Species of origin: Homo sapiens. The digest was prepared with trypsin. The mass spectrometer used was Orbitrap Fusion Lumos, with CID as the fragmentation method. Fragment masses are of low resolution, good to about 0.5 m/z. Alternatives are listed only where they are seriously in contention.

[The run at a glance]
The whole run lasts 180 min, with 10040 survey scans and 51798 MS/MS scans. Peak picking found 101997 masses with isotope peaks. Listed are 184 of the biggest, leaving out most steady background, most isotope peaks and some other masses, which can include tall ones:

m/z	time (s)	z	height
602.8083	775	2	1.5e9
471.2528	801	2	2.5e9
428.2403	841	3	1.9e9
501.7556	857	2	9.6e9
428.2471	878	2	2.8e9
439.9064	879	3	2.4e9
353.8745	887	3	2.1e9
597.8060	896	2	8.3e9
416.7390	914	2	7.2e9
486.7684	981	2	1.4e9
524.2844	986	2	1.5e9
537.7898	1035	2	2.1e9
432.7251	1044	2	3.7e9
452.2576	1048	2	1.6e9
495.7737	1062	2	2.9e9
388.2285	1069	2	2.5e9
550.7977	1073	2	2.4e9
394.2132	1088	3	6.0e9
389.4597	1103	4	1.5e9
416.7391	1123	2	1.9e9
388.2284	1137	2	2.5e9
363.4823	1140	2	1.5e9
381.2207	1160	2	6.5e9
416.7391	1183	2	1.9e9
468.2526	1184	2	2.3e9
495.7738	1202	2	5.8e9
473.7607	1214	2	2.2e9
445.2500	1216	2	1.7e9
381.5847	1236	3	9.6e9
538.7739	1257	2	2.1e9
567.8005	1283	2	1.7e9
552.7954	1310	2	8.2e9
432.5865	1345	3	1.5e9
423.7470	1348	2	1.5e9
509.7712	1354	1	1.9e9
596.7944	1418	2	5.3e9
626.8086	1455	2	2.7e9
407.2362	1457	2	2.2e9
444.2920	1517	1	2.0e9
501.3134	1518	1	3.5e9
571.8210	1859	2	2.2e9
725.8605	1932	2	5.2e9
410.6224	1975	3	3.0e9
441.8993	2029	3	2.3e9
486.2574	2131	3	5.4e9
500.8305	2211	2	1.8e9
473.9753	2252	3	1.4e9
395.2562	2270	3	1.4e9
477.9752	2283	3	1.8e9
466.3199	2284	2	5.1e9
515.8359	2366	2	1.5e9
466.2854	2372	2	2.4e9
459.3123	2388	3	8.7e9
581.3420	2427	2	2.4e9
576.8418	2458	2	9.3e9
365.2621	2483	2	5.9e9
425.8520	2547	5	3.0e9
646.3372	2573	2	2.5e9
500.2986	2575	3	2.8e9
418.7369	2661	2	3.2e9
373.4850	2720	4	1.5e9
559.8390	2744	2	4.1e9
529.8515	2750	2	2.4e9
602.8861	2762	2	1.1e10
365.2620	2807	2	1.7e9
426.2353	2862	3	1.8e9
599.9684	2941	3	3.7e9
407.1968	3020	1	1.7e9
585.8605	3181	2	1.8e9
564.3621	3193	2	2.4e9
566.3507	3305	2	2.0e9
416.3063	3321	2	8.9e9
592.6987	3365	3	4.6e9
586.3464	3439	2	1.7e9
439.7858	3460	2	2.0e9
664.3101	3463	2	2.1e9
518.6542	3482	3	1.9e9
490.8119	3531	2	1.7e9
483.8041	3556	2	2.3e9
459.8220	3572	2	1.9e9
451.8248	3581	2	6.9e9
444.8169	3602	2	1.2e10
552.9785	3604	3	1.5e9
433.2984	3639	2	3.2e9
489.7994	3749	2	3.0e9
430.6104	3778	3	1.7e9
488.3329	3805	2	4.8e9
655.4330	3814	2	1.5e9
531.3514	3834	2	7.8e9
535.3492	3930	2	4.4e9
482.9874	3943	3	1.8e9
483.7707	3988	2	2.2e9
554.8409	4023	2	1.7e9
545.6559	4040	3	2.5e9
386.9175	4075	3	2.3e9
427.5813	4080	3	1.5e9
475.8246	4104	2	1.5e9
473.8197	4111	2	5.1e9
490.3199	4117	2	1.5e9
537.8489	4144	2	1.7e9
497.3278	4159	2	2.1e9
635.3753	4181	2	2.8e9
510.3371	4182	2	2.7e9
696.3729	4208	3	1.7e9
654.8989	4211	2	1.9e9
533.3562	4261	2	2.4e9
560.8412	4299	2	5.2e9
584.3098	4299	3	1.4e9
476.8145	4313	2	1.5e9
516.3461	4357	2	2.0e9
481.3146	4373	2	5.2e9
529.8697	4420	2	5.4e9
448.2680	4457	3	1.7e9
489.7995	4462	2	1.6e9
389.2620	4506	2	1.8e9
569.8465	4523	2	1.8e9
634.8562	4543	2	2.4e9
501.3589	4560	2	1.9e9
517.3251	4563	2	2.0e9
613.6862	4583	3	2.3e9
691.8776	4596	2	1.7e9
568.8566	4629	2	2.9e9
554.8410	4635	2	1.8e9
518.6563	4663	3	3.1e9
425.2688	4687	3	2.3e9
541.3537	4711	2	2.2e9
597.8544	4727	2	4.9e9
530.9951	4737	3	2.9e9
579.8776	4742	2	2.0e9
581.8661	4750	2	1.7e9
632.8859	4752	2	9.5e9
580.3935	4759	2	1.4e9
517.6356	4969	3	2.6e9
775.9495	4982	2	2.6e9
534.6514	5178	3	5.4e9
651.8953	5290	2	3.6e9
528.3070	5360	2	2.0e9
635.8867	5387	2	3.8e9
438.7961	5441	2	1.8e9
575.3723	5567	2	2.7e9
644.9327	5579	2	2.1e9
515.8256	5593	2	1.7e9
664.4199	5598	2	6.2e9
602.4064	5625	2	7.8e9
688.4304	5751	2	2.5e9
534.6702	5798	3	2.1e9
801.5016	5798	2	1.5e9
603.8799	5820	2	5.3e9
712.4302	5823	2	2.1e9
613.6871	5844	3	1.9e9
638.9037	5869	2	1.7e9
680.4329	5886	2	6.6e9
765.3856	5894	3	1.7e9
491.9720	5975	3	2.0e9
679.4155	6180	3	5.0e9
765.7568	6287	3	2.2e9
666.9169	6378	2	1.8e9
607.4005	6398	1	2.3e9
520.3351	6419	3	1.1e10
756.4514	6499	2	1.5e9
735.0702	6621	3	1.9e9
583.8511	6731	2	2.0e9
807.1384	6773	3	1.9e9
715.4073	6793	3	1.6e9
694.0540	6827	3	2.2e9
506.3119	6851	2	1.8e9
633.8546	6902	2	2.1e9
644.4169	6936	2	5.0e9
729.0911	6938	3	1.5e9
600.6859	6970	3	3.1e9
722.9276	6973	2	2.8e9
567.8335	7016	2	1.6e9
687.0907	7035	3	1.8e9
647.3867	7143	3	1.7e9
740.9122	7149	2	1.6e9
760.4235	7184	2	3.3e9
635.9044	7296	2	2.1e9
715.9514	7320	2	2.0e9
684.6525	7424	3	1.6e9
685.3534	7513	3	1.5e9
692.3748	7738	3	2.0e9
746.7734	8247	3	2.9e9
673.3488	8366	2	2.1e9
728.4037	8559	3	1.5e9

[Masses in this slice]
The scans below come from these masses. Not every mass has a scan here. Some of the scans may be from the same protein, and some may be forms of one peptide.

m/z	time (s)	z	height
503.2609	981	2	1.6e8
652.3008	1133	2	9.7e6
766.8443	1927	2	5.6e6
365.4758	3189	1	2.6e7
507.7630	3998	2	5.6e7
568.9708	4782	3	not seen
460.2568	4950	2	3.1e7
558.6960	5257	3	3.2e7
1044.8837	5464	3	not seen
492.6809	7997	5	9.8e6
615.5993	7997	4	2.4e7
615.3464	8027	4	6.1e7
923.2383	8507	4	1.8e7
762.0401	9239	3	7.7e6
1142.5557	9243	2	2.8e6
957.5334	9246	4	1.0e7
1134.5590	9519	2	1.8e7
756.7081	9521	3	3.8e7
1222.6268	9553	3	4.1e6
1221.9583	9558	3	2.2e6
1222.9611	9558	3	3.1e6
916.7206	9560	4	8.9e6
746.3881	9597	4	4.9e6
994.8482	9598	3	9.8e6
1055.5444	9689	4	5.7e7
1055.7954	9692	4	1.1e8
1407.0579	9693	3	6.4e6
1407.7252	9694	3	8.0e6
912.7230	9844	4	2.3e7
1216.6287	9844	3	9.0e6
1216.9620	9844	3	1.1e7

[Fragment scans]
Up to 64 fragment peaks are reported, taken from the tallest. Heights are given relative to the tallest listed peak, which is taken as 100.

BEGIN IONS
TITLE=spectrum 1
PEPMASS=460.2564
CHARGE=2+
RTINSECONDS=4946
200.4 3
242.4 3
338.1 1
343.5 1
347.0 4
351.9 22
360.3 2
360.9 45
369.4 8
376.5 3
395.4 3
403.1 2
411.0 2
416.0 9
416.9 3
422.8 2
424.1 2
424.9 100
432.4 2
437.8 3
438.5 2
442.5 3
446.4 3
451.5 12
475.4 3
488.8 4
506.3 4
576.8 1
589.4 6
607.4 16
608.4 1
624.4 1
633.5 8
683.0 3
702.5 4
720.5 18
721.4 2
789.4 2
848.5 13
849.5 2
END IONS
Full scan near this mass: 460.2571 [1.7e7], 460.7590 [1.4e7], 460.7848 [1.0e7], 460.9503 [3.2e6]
Best candidate: unassigned

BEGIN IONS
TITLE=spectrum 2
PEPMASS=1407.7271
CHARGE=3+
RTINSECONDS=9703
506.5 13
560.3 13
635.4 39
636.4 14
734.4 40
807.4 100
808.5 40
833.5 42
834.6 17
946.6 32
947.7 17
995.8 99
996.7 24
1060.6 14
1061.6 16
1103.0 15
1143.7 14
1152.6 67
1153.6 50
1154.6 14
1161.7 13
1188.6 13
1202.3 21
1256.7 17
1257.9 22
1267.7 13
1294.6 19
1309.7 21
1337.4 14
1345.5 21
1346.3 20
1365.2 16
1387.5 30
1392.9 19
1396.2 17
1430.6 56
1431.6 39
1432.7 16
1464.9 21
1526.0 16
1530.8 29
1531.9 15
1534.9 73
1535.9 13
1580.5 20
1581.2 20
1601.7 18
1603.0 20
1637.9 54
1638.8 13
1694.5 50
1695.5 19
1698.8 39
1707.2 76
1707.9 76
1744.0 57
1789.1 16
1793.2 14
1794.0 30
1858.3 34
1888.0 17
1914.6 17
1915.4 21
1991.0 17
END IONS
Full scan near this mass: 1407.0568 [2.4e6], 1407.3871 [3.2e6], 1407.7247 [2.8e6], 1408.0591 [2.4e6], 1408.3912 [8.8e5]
Best candidate: [TMT6plex]-YLEVVLNTLQQ[Deamidated]ASQAQVDK[TMT6plex]SDYDMVDYLNELR with an M+1 precursor
Chance of being right: 45%
Lower-ranked matches: [TMT6plex]-YLEVVLNTLQ[Deamidated]QASQAQVDK[TMT6plex]SDYDMVDYLNELR with an M+1 precursor (20%); [TMT6plex]-YLEVVLNTLQQASQAQ[Deamidated]VDK[TMT6plex]SDYDMVDYLNELR with an M+1 precursor (10%); [TMT6plex]-YLEVVLNTLQQASQ[Deamidated]AQVDK[TMT6plex]SDYDMVDYLNELR with an M+1 precursor (5%)
Peak annotations for the first candidate:
807.4: y6
995.8: y14^2+
1707.2: b26^2+
1534.9: b23^2+
1152.6: y9
1744.0: y28^2+
1430.6: y11
1637.9: y26^2+
1694.5: y27^2+
1153.6: y9 isotope
833.5: b5
808.5: y6 isotope
734.4: b4
635.4: b3
1698.8: b26-18^2+ or b26-17^2+
1431.6: y11 isotope
1858.3: y30^2+
946.6: b6
1202.3: y18^2+
1309.7: y20^2+
1345.5: y21^2+
1603.0: b12
1581.2: y25^2+
1294.6: b19^2+
947.7: b6 isotope
1914.6: y31^2+
1256.7: b9-18
834.6: b5 isotope
1396.2: b21^2+
1789.1: b27^2+
1526.0: b23-18^2+
1103.0: y16^2+
1060.6: b7
1143.7: b8-18
1793.2: y29^2+
636.4: b3 isotope
1161.7: b8
1267.7: y10

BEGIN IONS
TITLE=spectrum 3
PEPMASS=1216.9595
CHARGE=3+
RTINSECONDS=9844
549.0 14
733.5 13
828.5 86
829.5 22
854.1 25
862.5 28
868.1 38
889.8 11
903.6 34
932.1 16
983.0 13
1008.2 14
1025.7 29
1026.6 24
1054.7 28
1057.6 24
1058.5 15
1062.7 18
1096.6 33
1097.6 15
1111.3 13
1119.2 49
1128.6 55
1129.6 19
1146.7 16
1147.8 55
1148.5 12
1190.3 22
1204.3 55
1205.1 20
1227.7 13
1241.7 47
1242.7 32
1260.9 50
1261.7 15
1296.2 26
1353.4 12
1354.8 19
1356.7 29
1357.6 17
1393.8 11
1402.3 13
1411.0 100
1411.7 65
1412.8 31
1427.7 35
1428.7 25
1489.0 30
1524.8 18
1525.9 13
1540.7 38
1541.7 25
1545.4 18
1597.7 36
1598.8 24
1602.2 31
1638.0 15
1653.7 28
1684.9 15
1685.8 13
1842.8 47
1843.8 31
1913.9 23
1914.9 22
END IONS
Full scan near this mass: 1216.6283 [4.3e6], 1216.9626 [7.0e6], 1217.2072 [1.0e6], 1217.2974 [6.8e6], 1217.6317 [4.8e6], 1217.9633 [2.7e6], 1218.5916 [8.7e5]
Best candidate: [TMT6plex]-LYQVEYAMEAIGHAGTC[Carbamidomethyl]LGILANDGVLLAAER with an M+1 precursor
Chance of being right: 90%
Peak annotations:
1411.0: b24^2+
828.5: y8
1411.7: y14
1147.8: b19^2+
1128.6: y11
1204.3: b20^2+
1260.9: b21^2+
1119.2: b18^2+
1241.7: y12
1842.8: y18
1540.7: b11
868.1: b13^2+
1597.7: b12
1427.7: b10
903.6: b14^2+
1096.6: b7
1242.7: y12 isotope
1602.2: b28^2+
1843.8: y18 isotope
1412.8: y14 isotope
1489.0: b26^2+
1356.7: b9
1054.7: y21^2+
862.5: b5
1653.7: y31^2+
1296.2: b22^2+
1428.7: b10 isotope
1541.7: b11 isotope
1057.6: y10
1598.8: b12 isotope
1913.9: y19
829.5: y8 isotope
1914.9: y19 isotope
1129.6: y11 isotope
1354.8: y13
1062.7: b17^2+
1524.8: y15
1545.4: b27^2+
1357.6: b9 isotope
932.1: b15^2+
1146.7: y23^2+
1097.6: b7 isotope
1684.9: y16
1058.5: y10 isotope
549.0: b7^2+
983.0: b16^2+
1111.3: y22^2+
1227.7: b8
1685.8: y16 isotope
733.5: b4
1525.9: y15 isotope
1353.4: b23^2+
1393.8: y27^2+ or y14-18

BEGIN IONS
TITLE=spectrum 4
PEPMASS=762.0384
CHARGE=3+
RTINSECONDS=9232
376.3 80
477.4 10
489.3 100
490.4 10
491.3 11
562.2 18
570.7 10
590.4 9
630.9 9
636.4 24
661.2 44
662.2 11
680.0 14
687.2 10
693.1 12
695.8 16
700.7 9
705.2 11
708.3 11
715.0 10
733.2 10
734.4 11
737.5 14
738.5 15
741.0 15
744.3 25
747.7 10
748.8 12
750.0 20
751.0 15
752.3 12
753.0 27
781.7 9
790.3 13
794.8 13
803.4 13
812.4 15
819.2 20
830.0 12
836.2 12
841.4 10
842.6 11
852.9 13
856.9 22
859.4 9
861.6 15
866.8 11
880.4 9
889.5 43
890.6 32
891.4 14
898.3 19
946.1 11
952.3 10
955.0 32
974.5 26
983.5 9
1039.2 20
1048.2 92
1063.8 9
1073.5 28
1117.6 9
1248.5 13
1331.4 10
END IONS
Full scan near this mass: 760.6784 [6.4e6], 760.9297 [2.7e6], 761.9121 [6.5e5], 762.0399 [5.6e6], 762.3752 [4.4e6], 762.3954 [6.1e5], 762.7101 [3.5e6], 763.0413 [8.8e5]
Best candidate: [Acetyl]-M[Oxidation]EGDAVEAIVEESETFIK[TMT6plex]
Chance of being right: 99%
Peak annotations:
489.3: y2
1048.2: y17^2+
376.3: y1
661.2: b6
889.5: b16-18^2+
955.0: b17^2+ or y15^2+
1073.5: b10
974.5: b9
636.4: y3
562.2: b5
812.4: y12^2+
737.5: y4
790.3: b7
946.1: b17-18^2+ or y15-18^2+
662.2: b6 isotope
491.3: b4
490.4: y2 isotope
477.4: y6^2+
983.5: y16^2+

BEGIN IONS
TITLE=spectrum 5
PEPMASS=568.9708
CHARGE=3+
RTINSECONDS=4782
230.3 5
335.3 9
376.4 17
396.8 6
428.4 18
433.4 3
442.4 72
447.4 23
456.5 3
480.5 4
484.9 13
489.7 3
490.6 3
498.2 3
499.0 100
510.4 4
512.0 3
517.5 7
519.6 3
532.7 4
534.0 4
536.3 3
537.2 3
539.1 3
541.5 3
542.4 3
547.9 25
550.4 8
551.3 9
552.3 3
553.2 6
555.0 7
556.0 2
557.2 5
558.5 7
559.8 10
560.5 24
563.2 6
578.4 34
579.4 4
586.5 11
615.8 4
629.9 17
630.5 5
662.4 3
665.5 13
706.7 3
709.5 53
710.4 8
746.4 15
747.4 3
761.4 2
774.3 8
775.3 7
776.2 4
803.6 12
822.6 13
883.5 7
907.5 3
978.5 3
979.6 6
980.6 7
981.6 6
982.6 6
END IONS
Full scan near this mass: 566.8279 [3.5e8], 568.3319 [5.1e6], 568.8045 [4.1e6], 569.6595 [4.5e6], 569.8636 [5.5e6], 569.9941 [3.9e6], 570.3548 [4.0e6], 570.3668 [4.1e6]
Best candidate: [TMT6plex]-GLGEC[Carbamidomethyl]HLMMAK[TMT6plex]
Chance of being right: 99%
Peak annotations:
499.0: b7^2+
442.4: b6^2+
709.5: y4
578.4: y3
560.5: y7^2+ or y3-18
447.4: y2
629.9: b9^2+
376.4: y1
746.4: b5
822.6: y5
665.5: b10^2+
586.5: b4
710.4: y4 isotope
883.5: b6
480.5: y6^2+
579.4: y3 isotope
978.5: b7-18
747.4: b5 isotope

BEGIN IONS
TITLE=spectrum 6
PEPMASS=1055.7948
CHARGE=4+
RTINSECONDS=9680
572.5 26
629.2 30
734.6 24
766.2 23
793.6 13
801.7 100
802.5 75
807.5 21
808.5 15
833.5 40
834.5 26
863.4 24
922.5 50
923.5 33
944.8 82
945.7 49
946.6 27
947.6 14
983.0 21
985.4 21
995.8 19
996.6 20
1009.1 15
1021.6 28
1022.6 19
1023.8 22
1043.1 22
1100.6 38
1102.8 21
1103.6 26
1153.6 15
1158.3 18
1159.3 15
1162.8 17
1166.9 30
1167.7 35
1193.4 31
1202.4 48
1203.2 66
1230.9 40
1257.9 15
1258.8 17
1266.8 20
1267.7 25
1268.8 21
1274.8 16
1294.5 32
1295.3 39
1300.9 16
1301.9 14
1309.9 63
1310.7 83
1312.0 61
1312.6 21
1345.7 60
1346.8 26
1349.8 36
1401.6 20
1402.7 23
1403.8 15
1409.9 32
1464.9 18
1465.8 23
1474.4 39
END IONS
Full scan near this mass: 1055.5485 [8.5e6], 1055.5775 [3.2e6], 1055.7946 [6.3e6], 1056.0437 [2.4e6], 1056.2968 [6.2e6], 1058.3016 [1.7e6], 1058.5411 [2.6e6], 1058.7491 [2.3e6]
Best candidate: [TMT6plex]-YLEVVLNTLQQASQAQVDK[TMT6plex]SDYDMVDYLNELR with an M+1 precursor
Chance of being right: 35%
Lower-ranked matches: [TMT6plex]-YLEVVLNTLQQASQAQ[Deamidated]VDK[TMT6plex]SDYDMVDYLNELR (20%); [TMT6plex]-YLEVVLNTLQQASQAQVDK[TMT6plex]SDYDMVDYLN[Deamidated]ELR (15%); [TMT6plex]-YLEVVLNTLQQASQ[Deamidated]AQVDK[TMT6plex]SDYDMVDYLNELR (10%)
Peak annotations for the first candidate:
801.7: y18^3+ or b12^2+
1309.9: y20^2+
922.5: y7
1202.4: y18^2+
833.5: b5
923.5: y7 isotope
1294.5: b19^2+
1166.9: y17^2+
1021.6: y8
834.5: b5 isotope
1267.7: y10
734.6: b4
1402.7: b10
807.5: y6
1268.8: y10 isotope
1102.8: y16^2+
995.8: y14^2+
1022.6: y8 isotope
1162.8: y28^3+
1274.8: b9
1403.8: b10 isotope

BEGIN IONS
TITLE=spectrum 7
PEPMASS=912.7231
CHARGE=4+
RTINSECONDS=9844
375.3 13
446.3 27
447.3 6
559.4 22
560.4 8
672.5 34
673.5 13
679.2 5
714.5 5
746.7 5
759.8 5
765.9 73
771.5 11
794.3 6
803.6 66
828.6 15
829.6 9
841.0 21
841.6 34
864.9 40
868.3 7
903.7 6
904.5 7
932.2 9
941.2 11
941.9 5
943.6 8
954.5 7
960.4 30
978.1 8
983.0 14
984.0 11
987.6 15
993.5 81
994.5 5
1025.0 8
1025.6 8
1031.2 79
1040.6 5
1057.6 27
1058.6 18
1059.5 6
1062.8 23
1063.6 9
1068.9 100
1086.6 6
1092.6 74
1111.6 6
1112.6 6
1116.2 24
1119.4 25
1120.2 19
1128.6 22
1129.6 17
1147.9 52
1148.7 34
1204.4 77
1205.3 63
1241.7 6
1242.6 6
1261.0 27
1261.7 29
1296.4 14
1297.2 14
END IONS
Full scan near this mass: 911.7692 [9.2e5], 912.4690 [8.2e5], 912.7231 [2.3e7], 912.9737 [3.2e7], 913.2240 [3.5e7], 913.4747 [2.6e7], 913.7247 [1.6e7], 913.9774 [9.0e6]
Best candidate: [TMT6plex]-LYQVEYAMEAIGHAGTC[Carbamidomethyl]LGILANDGVLLAAER
Chance of being right: 99%
Peak annotations:
1204.4: b20^2+
1147.9: b19^2+
672.5: y6
1057.6: y10
446.3: y4
1261.0: b21^2+
1119.4: b18^2+
1062.8: b17^2+
559.4: y5
1128.6: y11
1058.6: y10 isotope
1129.6: y11 isotope
828.6: y8
1296.4: b22^2+
983.0: b16^2+
673.5: y6 isotope
375.3: y3
771.5: y7
932.2: b15^2+
829.6: y8 isotope
560.4: y5 isotope
943.6: y9
1025.6: b6
447.3: y4 isotope
1241.7: y12
903.7: b14^2+
1242.6: y12 isotope
1040.6: y10-17

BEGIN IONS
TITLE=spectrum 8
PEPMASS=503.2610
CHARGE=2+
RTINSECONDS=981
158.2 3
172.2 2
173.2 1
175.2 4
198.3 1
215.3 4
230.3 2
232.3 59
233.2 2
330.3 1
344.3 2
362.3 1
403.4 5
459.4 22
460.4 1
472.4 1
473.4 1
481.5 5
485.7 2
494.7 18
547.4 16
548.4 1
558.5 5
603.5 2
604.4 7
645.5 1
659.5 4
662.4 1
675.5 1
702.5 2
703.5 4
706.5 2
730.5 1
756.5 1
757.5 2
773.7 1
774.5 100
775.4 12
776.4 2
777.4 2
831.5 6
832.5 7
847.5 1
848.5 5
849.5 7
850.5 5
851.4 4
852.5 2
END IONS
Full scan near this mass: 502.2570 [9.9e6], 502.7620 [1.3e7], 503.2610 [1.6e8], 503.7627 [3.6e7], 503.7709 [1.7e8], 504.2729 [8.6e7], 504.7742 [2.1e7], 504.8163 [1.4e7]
Best candidate: [TMT6plex]-NDVTDGR
Chance of being right: 99%
Peak annotations:
774.5: b5
232.3: y2
459.4: b2
494.7: p-18^2+
547.4: y5
775.4: b5 isotope
831.5: b6
558.5: b3
175.2: y1
215.3: y2-17
659.5: b4
158.2: y1-17
460.4: b2 isotope
548.4: y5 isotope

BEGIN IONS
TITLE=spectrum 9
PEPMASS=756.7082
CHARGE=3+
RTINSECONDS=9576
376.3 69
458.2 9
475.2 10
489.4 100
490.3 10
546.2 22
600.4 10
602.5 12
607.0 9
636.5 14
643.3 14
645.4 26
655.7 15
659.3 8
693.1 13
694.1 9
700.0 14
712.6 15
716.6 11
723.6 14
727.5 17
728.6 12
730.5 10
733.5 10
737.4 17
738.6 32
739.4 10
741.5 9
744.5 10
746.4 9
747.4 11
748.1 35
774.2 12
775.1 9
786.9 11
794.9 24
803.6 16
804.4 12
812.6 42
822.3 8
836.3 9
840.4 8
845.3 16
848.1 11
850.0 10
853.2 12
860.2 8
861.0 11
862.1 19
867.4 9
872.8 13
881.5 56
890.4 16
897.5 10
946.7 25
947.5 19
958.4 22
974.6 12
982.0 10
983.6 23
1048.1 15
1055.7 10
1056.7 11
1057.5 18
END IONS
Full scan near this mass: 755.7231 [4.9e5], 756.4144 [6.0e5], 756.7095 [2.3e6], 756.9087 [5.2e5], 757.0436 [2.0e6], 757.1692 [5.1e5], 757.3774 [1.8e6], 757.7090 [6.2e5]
Compared with scan 4, the neutral mass is about 15.99 Da lighter. The peaks in common include scan 4's y1, y2, y3, y12^2+, y16^2+ and y17^2+. Moved by the same mass: scan 4's b4 to 475.2, b5 to 546.2, b6 to 645.4, b9 to 958.4, b10 to 1057.5.
Best candidate: [Acetyl]-MEGDAVEAIVEESETFIK[TMT6plex]
Chance of being right: 99%
Peak annotations:
489.4: y2
376.3: y1
881.5: b16-18^2+
812.6: y12^2+
748.1: y11^2+
645.4: b6
983.6: y16^2+
958.4: b9
546.2: b5
862.1: y13^2+
1057.5: b10
845.3: b8
890.4: b16^2+
1048.1: y17^2+
712.6: y10^2+
636.5: y3
897.5: y14^2+
475.2: b4
490.3: y2 isotope
746.4: a7

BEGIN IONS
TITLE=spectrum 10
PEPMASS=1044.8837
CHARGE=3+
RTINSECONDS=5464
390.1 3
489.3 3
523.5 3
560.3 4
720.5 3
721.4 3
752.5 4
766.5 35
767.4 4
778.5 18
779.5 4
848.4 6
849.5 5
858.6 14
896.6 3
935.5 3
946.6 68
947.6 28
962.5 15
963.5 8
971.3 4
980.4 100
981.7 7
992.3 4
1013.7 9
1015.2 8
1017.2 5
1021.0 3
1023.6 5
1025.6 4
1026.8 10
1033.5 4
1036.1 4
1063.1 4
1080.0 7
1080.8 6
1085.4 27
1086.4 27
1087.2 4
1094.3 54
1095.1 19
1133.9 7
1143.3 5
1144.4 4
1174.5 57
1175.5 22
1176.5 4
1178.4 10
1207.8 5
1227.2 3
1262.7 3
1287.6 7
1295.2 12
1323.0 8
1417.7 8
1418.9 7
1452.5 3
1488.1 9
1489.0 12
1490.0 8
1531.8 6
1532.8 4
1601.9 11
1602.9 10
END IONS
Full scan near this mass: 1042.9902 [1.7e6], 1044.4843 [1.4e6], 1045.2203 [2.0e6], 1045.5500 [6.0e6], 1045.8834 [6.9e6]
Best candidate: [TMT6plex]-C[Carbamidomethyl]VAC[Carbamidomethyl]QNPDK[TMT6plex]PSPSTSVPAPASFK[TMT6plex]
Chance of being right: 99%
Peak annotations:
980.4: y15^2+
946.6: y7
1174.5: b8
1094.3: b16^2+
766.5: b9^2+
947.6: y7 isotope
1086.4: y17^2+
1175.5: b8 isotope
778.5: y5
962.5: b6
858.6: b11^2+ or y20^3+
1601.9: y14
1178.4: b18^2+
1602.9: y14 isotope
1323.0: y21^2+
963.5: b6 isotope
1417.7: y12
1418.9: y12 isotope
1531.8: b9
848.4: b5
1143.3: y18^2+
560.3: b3
1532.8: b9 isotope
779.5: y5 isotope
720.5: b4
489.3: b2

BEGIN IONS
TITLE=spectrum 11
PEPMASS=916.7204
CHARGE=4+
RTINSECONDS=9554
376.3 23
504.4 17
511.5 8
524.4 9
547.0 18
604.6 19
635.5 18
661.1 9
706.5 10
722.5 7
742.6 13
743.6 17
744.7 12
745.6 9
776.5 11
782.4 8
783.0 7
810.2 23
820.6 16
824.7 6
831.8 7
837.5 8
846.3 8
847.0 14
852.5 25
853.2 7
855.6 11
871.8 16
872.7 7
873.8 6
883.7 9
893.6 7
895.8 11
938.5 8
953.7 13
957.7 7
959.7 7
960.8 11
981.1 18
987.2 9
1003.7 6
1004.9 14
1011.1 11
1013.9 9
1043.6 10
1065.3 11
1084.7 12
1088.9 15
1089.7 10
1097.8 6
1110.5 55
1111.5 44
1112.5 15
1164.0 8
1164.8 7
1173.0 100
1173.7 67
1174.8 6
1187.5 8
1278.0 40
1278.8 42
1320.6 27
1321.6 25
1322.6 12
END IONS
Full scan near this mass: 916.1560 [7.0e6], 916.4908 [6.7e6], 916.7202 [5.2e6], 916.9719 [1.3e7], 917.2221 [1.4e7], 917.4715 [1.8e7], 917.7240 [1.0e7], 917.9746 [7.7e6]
Best candidate: [TMT6plex]-MYPTDDSAPLPAGTLDQPLFEVIQEAMQK[TMT6plex]
Chance of being right: 90%
Peak annotations:
1173.0: y19^2+
1110.5: b8
1111.5: b8 isotope
1278.0: y21^2+
1320.6: b10
1321.6: b10 isotope
376.3: y1
635.5: y3
504.4: y2
1088.9: y17^2+
895.8: y13^2+
706.5: y4
524.4: b2
837.5: b5
831.8: y12^2+
783.0: y11^2+
722.5: b4

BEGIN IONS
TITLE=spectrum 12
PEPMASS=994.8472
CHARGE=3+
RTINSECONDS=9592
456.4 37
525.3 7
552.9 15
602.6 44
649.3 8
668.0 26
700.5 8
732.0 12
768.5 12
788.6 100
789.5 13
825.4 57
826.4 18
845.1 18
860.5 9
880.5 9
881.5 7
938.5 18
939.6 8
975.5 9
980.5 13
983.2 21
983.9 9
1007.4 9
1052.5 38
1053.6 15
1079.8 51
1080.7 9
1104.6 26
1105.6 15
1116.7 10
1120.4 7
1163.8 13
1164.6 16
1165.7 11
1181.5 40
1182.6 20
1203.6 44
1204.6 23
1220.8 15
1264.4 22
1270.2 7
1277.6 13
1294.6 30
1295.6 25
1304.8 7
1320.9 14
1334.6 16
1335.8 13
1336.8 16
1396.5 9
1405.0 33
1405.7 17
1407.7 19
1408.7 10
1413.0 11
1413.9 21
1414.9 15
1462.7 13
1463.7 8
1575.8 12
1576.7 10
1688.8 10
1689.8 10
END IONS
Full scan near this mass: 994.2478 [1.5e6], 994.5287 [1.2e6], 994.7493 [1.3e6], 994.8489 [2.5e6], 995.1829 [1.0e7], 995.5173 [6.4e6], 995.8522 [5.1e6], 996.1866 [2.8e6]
Best candidate: [TMT6plex]-IIPFC[Carbamidomethyl]DEVMQLLLENLGNENVHR
Chance of being right: 99%
Peak annotations:
788.6: b11^2+
825.4: y7
1079.8: b16^2+
1203.6: b8
1181.5: y10
1052.5: y9
456.4: b2
1405.0: b22^2+
1294.6: y11
1104.6: b7
668.0: b9^2+
1295.6: y11 isotope
1204.6: b8 isotope
1264.4: y21^2+
1182.6: y10 isotope
1407.7: y12
826.4: y7 isotope
845.1: b12^2+
938.5: y8
1334.6: b9
1220.8: b19-18^2+
552.9: b7^2+
1105.6: b7 isotope
1053.6: y9 isotope
1320.9: y22^2+
1335.8: b9 isotope
1462.7: b10
1277.6: b20-18^2+ or y11-17
732.0: b10^2+
768.5: y6
1575.8: b11
1576.7: b11 isotope
1408.7: y12 isotope
1689.8: b12 isotope
1688.8: b12
860.5: b5
975.5: b6
1463.7: b10 isotope
939.6: y8 isotope
700.5: b4

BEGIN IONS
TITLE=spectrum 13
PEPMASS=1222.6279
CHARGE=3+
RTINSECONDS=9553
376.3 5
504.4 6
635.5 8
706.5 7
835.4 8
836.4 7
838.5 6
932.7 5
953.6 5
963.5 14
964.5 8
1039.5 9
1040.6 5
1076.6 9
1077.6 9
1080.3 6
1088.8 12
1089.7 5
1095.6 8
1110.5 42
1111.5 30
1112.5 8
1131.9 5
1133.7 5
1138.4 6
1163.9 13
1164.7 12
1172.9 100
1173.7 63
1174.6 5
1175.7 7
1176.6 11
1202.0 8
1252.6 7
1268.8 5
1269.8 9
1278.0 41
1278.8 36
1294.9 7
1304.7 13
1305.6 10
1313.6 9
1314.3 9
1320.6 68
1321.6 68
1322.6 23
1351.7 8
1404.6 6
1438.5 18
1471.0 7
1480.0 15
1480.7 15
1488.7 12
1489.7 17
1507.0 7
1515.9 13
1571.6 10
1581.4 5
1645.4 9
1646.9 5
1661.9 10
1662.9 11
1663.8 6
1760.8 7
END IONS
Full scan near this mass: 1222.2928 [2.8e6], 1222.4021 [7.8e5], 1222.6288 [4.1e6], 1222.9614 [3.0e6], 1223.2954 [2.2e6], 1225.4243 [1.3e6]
Best candidate: [TMT6plex]-MYPTDDSAPLPAGTLDQPLFEVIQEAMQK[TMT6plex] with an M+2 precursor
Chance of being right: 55%
Lower-ranked matches: [TMT6plex]-MYPTDDSAPLPAGTLDQ[Deamidated]PLFEVIQEAMQK[TMT6plex] with an M+1 precursor (45%)
Peak annotations for the first candidate:
1172.9: y19^2+
1320.6: b10
1321.6: b10 isotope
1110.5: b8
1278.0: y21^2+
1111.5: b8 isotope
1480.0: b25^2+
963.5: y6
1304.7: y9
1488.7: b12
1088.8: y17^2+
1662.9: y12 isotope
1305.6: y9 isotope
1661.9: y12
1313.6: y22^2+
1076.6: y7
1039.5: b7
835.4: y5
635.5: y3
964.5: y6 isotope
706.5: y4
1175.7: y8
1294.9: b22^2+
504.4: y2
376.3: y1
1268.8: y21-18^2+
1040.6: b7 isotope
1646.9: b14

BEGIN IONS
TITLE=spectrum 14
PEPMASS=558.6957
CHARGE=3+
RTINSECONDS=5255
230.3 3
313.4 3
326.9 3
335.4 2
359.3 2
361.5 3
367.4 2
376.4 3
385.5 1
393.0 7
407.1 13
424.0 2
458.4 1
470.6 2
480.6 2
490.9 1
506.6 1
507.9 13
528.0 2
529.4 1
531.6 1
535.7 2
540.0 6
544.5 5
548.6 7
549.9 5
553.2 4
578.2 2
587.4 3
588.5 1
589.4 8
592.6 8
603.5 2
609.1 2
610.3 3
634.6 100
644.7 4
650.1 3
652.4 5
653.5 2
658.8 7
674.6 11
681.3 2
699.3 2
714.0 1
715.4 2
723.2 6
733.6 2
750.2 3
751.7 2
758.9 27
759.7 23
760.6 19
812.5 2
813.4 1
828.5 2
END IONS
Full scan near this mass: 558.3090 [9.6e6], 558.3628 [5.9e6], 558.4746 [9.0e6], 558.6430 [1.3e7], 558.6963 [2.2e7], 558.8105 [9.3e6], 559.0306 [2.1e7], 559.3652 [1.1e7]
Best candidate: [TMT6plex]-EVEQLIK[TMT6plex]K[TMT6plex]
Chance of being right: 90%
Peak annotations:
544.5: y5^2+
376.4: y1
587.4: b3
609.1: y6^2+
588.5: b3 isotope

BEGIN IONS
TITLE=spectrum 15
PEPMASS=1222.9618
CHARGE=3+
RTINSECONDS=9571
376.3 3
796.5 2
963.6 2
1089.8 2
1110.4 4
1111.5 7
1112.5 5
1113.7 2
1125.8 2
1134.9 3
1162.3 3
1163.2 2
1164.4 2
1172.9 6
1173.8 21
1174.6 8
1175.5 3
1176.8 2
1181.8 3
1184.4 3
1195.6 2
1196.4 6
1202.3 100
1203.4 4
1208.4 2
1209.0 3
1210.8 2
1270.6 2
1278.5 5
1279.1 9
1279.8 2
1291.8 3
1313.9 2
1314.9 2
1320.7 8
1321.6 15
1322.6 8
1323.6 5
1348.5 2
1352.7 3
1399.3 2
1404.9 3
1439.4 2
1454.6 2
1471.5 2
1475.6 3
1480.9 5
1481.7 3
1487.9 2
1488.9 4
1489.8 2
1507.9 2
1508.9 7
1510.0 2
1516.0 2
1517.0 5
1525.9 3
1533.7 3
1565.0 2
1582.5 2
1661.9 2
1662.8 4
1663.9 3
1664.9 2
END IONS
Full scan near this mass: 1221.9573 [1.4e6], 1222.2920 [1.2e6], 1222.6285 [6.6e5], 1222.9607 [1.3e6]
Best candidate: [TMT6plex]-MYPTDDSAPLPAGTLDQPLFEVIQEAMQK[TMT6plex] with an M+3 precursor
Chance of being right: 85%
Peak annotations:
1320.7: b10
1172.9: y19^2+
1110.4: b8
1488.9: b12
376.3: y1
1489.8: b12 isotope
1661.9: y12
963.6: y6
1565.0: y11

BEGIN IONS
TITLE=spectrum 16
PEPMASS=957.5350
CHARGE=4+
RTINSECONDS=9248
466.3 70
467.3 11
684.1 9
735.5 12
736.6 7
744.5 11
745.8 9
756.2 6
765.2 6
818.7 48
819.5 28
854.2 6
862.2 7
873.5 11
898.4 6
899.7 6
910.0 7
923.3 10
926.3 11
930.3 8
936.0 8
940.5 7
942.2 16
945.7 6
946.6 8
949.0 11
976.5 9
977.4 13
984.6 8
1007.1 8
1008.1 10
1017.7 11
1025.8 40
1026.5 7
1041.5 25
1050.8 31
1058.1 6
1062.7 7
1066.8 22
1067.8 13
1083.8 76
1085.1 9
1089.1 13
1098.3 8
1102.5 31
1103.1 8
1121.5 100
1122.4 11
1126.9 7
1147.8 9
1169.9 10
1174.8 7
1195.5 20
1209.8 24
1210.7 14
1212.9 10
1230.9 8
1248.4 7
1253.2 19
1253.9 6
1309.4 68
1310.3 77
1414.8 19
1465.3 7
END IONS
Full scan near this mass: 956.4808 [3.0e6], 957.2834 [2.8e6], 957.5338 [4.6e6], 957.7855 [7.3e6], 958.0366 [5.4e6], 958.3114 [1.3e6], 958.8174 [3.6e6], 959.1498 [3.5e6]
Best candidate: [TMT6plex]-YLN[Deamidated]DLYILELRPGSGVVAWDIPITYGVLPPPR
Chance of being right: 75%
Lower-ranked matches: [TMT6plex]-YLNDLYILELRPGSGVVAWDIPITYGVLPPPR with an M+1 precursor (10%)
Peak annotations for the first candidate:
466.3: y4
1309.4: b21^2+
1102.5: b18^2+
1209.8: y11
1195.5: b19^2+
1414.8: b23^2+
1253.2: b20^2+
1210.7: y11 isotope
735.5: y7
1017.7: b16^2+
467.3: y4 isotope
984.6: a6
1230.9: y23^2+
736.6: y7 isotope
1465.3: b24^2+
898.4: y8
1058.1: b17-18^2+

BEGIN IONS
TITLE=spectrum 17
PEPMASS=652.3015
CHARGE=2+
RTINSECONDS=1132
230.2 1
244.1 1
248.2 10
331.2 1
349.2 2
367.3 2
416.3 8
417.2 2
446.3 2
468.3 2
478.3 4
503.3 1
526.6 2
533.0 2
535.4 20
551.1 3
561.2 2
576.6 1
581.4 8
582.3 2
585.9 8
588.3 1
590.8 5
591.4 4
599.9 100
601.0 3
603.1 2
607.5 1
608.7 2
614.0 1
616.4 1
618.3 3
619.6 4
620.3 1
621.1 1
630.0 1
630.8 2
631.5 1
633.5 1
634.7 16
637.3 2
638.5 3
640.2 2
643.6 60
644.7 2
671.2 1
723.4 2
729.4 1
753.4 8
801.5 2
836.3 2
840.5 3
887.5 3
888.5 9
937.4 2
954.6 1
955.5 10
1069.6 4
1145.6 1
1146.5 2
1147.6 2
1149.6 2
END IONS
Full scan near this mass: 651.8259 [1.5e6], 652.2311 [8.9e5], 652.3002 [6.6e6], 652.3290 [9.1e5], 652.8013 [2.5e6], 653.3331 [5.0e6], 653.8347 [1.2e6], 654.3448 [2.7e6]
Best candidate: [TMT6plex]-HTLGDSDNES
Chance of being right: 99%
Peak annotations:
599.9: b9^2+
643.6: p-18^2+
535.4: b8^2+
955.5: b7
581.4: b3
753.4: b5
1069.6: b8
478.3: b7^2+
638.5: b4
840.5: b6
551.1: y5
582.3: b3 isotope
468.3: b2
349.2: y3
367.3: b1

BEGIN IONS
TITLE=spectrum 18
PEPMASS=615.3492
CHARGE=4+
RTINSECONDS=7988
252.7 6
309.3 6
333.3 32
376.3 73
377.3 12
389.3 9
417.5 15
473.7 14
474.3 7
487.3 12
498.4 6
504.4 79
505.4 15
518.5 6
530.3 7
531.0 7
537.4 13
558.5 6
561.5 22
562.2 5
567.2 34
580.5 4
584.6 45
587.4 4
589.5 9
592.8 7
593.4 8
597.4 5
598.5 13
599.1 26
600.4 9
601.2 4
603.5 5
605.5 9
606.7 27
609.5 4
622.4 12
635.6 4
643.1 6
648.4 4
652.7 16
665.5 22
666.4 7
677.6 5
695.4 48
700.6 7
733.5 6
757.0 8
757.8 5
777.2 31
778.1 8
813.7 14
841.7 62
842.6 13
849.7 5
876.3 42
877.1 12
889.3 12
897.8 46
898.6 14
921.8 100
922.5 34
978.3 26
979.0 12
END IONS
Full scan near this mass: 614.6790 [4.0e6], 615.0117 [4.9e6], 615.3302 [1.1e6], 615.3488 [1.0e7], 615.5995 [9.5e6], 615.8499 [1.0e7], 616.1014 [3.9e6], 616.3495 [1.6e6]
Best candidate: [TMT6plex]-HGLQPALLVHWAEC[Carbamidomethyl]LQK[TMT6plex]
Chance of being right: 99%
Peak annotations:
921.8: b14^2+
504.4: y2
376.3: y1
841.7: b13^2+
695.4: b16^3+
897.8: y13^2+
333.3: b4^2+
777.2: b12^2+
978.3: b15^2+
561.5: b13^3+
665.5: b4
652.7: b15^3+
417.5: b6^2+
505.4: y2 isotope
813.7: y11^2+
537.4: b3
487.3: y2-17
377.3: y1 isotope
389.3: y4^2+
600.4: y3-17
757.0: y10^2+
530.3: b8^2+
700.6: y9^2+
666.4: b4 isotope
252.7: y2^2+
309.3: y3^2+
601.2: y3-17 isotope

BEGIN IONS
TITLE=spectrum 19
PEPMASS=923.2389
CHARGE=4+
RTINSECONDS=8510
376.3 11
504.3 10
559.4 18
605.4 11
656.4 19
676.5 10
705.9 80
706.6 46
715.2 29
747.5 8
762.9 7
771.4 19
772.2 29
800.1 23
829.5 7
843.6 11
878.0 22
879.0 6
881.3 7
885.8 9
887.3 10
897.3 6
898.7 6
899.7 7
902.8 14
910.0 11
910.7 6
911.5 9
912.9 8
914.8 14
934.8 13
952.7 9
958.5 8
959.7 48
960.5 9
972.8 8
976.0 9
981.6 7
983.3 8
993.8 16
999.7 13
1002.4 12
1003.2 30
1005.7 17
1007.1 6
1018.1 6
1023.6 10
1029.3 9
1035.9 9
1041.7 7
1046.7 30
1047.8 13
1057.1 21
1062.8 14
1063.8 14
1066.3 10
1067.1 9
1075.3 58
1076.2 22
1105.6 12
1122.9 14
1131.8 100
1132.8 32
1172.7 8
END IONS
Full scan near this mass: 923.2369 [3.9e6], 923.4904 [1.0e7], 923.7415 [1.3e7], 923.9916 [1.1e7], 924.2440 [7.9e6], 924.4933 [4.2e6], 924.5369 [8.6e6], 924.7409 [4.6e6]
Best candidate: [TMT6plex]-MVVPTQSAQGTVIGSSPQMSGMAALAAAAAATQK[TMT6plex]
Chance of being right: 90%
Peak annotations:
1131.8: y22^2+
1075.3: y21^2+
959.7: y18^2+
1003.2: y19^2+
1046.7: y20^2+
656.4: b4
559.4: b3
999.7: b18^2+
605.4: y3
376.3: y1
504.3: y2
676.5: y4
747.5: y5

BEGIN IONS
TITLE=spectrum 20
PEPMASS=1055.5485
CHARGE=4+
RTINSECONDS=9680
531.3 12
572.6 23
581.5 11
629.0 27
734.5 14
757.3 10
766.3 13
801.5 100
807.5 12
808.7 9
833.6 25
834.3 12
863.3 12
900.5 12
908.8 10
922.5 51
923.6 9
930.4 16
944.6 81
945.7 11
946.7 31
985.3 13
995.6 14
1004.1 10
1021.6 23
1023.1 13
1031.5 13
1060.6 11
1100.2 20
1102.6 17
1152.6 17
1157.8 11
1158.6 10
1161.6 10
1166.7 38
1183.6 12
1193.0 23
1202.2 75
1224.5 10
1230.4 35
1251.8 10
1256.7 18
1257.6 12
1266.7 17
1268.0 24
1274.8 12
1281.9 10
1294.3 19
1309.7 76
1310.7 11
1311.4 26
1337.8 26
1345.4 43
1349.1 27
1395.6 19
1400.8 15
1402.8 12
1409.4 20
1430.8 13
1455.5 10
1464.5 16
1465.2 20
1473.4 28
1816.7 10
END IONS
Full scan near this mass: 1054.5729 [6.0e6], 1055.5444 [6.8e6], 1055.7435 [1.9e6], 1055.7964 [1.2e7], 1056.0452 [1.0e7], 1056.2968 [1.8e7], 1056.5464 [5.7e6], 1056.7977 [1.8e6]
Best candidate: [TMT6plex]-YLEVVLNTLQQASQAQVDK[TMT6plex]SDYDMVDYLNELR
Chance of being right: 99%
Peak annotations:
801.5: b12^2+ or y18^3+
944.6: b15^2+
1309.7: y20^2+
1202.2: y18^2+
922.5: y7
1345.4: y21^2+
1166.7: y17^2+
946.7: b6
1473.4: y23^2+
1337.8: b20^2+
833.6: b5
1021.6: y8
1409.4: y22^2+
1294.3: b19^2+
1395.6: b21^2+
1152.6: y9
1102.6: y16^2+
995.6: y14^2+
734.5: b4
1430.8: y11
531.3: y4
807.5: y6
1274.8: b9
1402.8: b10
1157.8: y17-18^2+
1060.6: b7
1161.6: b8
923.6: y7 isotope

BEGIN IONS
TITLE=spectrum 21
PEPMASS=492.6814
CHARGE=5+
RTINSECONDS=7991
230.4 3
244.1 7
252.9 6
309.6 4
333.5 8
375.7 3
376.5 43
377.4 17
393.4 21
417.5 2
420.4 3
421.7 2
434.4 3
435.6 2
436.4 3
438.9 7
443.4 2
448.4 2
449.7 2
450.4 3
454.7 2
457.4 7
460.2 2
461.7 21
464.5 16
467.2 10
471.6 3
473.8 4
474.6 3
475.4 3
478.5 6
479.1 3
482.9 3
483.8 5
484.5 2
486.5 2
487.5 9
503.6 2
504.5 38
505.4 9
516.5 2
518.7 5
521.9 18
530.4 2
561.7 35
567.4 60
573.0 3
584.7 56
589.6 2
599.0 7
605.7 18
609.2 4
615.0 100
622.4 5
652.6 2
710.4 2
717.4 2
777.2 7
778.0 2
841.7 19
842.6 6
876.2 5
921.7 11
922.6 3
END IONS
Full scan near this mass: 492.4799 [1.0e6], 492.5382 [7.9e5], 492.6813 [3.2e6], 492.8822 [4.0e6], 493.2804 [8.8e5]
Best candidate: [TMT6plex]-HGLQPALLVHWAEC[Carbamidomethyl]LQK[TMT6plex] with an M+1 precursor
Chance of being right: 95%
Peak annotations:
615.0: b14^3+
376.5: y1
504.5: y2
561.7: b13^3+
841.7: b13^2+
921.7: b14^2+
487.5: y2-17
505.4: y2 isotope
333.5: b4^2+
777.2: b12^2+

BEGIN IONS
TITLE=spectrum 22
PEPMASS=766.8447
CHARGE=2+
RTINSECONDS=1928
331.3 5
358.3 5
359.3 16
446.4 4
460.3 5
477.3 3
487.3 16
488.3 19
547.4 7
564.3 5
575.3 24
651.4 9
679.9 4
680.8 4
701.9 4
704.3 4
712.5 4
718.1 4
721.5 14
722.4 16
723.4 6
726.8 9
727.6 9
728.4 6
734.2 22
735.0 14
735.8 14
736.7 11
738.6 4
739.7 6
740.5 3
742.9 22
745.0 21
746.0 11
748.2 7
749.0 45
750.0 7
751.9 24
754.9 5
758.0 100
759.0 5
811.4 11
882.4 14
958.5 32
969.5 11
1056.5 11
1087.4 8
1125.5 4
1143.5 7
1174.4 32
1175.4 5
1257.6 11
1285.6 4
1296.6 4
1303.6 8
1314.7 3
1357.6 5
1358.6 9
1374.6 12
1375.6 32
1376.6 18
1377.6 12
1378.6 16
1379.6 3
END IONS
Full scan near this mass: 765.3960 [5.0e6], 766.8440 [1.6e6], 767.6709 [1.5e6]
Best candidate: [TMT6plex]-ESEFC[Carbamidomethyl]SSSNTR
Chance of being right: 99%
Peak annotations:
758.0: p-18^2+
1174.4: y10
958.5: y8
575.3: b3
359.3: b1
722.4: b4
882.4: b5
969.5: b6
1056.5: b7
811.4: y7
1257.6: b9
1358.6: b10
651.4: y6
1087.4: y9
1143.5: b8
723.4: b4 isotope
1175.4: y10 isotope
331.3: a1
460.3: y4-17
564.3: y5
446.4: b2
704.3: b4-18
1125.5: b8-18
477.3: y4

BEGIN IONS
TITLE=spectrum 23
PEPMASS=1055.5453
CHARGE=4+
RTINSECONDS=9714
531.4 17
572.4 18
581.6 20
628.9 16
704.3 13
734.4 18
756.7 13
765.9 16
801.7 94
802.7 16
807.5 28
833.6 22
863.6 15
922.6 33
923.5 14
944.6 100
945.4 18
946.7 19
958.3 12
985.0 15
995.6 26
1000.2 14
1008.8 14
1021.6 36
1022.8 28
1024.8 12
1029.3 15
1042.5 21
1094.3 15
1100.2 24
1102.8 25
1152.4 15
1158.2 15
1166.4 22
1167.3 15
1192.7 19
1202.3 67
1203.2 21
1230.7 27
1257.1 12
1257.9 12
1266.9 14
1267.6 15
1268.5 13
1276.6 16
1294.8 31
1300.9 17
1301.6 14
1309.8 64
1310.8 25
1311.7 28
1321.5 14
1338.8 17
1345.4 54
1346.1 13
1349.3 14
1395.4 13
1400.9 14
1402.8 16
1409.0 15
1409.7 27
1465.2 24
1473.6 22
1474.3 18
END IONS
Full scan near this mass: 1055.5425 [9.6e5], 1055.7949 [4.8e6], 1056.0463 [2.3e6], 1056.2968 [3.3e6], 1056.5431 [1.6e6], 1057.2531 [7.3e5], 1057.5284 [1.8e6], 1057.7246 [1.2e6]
The same precursor as scan 20. Shared peaks include scan 20's y7, y8, y14^2+, y16^2+, y18^2+, y20^2+, y21^2+ and y23^2+.
Best candidate: [TMT6plex]-YLEVVLNTLQQASQAQVDK[TMT6plex]SDYDMVDYLNELR
Chance of being right: 99%
Peak annotations:
944.6: b15^2+
801.7: b12^2+ or y18^3+
1202.3: y18^2+
1309.8: y20^2+
1345.4: y21^2+
1021.6: y8
922.6: y7
1022.8: y8 isotope
807.5: y6
995.6: y14^2+
1102.8: y16^2+
833.6: b5
1473.6: y23^2+
946.7: b6
734.4: b4
531.4: y4
1402.8: b10
1276.6: y31^3+
1267.6: y10
1008.8: b16^2+
923.5: y7 isotope
1395.4: b21^2+
1268.5: y10 isotope

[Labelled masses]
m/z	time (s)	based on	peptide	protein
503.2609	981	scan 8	[TMT6plex]-NDVTDGR	RANBP2 (or a close relative)
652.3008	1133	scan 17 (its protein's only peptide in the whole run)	[TMT6plex]-HTLGDSDNES	FTH1 (rests on one peptide)
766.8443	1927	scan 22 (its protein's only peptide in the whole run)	[TMT6plex]-ESEFC[Carbamidomethyl]SSSNTR	DDHD2 (rests on one peptide)
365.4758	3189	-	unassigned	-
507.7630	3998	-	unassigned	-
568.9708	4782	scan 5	[TMT6plex]-GLGEC[Carbamidomethyl]HLMMAK[TMT6plex]	SKIC3
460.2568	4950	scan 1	unassigned	-
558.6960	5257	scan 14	[TMT6plex]-EVEQLIK[TMT6plex]K[TMT6plex]	PSMA4
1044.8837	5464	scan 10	[TMT6plex]-C[Carbamidomethyl]VAC[Carbamidomethyl]QNPDK[TMT6plex]PSPSTSVPAPASFK[TMT6plex]	RANBP2
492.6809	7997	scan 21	[TMT6plex]-HGLQPALLVHWAEC[Carbamidomethyl]LQK[TMT6plex] with an M+1 precursor	RANBP2
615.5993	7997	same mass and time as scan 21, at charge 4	[TMT6plex]-HGLQPALLVHWAEC[Carbamidomethyl]LQK[TMT6plex] with an M+1 precursor	RANBP2
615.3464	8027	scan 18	[TMT6plex]-HGLQPALLVHWAEC[Carbamidomethyl]LQK[TMT6plex]	RANBP2
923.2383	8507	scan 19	[TMT6plex]-MVVPTQSAQGTVIGSSPQMSGMAALAAAAAATQK[TMT6plex]	HCFC1
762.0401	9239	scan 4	[Acetyl]-M[Oxidation]EGDAVEAIVEESETFIK[TMT6plex]	CTCF
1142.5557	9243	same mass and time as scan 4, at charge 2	[Acetyl]-M[Oxidation]EGDAVEAIVEESETFIK[TMT6plex]	CTCF
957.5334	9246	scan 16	[TMT6plex]-YLN[Deamidated]DLYILELRPGSGVVAWDIPITYGVLPPPR (uncertain)	HCFC1
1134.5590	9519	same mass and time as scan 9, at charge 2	[Acetyl]-MEGDAVEAIVEESETFIK[TMT6plex]	CTCF
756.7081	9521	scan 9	[Acetyl]-MEGDAVEAIVEESETFIK[TMT6plex]	CTCF
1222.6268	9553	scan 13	[TMT6plex]-MYPTDDSAPLPAGTLDQPLFEVIQEAMQK[TMT6plex] with an M+2 precursor (uncertain)	AGL
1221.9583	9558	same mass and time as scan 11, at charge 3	[TMT6plex]-MYPTDDSAPLPAGTLDQPLFEVIQEAMQK[TMT6plex]	AGL
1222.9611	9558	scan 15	[TMT6plex]-MYPTDDSAPLPAGTLDQPLFEVIQEAMQK[TMT6plex] with an M+3 precursor	AGL
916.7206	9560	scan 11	[TMT6plex]-MYPTDDSAPLPAGTLDQPLFEVIQEAMQK[TMT6plex]	AGL
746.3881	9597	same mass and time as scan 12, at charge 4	[TMT6plex]-IIPFC[Carbamidomethyl]DEVMQLLLENLGNENVHR	KPNB1
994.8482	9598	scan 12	[TMT6plex]-IIPFC[Carbamidomethyl]DEVMQLLLENLGNENVHR	KPNB1
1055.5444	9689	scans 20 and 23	[TMT6plex]-YLEVVLNTLQQASQAQVDK[TMT6plex]SDYDMVDYLNELR	KPNB1
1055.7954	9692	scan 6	[TMT6plex]-YLEVVLNTLQQASQAQVDK[TMT6plex]SDYDMVDYLNELR with an M+1 precursor (only a guess)	KPNB1, if the peptide is right
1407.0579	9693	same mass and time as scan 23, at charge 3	[TMT6plex]-YLEVVLNTLQQASQAQVDK[TMT6plex]SDYDMVDYLNELR	KPNB1
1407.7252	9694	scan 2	[TMT6plex]-YLEVVLNTLQQ[Deamidated]ASQAQVDK[TMT6plex]SDYDMVDYLNELR with an M+1 precursor (only a guess)	KPNB1, if the peptide is right
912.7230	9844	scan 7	[TMT6plex]-LYQVEYAMEAIGHAGTC[Carbamidomethyl]LGILANDGVLLAAER	PSMA4
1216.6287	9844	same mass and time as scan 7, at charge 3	[TMT6plex]-LYQVEYAMEAIGHAGTC[Carbamidomethyl]LGILANDGVLLAAER	PSMA4
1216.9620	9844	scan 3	[TMT6plex]-LYQVEYAMEAIGHAGTC[Carbamidomethyl]LGILANDGVLLAAER with an M+1 precursor	PSMA4

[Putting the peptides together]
- Scans 3, 7 and 14: 2 peptides of Proteasome subunit alpha type-4 (PSMA4, P25789). These scans cover residues 18-49 and 232-239 of its 261 residues.
- Scans 8, 10, 18 and 21: 3 peptides of E3 SUMO-protein ligase RanBP2 (RANBP2, P49792). These scans cover residues 107-113, 568-584 and 1563-1585 of its 3224 residues. 1 of the peptides could also come from a close relative.
- Scans 12, 20 and 23: 2 peptides of Importin subunit beta-1 (KPNB1, Q14974). These scans cover residues 685-707 and 731-762 of its 876 residues. Scans 2 and 6 may belong here too.
- Scans 16 and 19: 2 peptides of Host cell factor 1 (HCFC1, P51610). These scans cover residues 169-200 and 525-558 of its 2035 residues.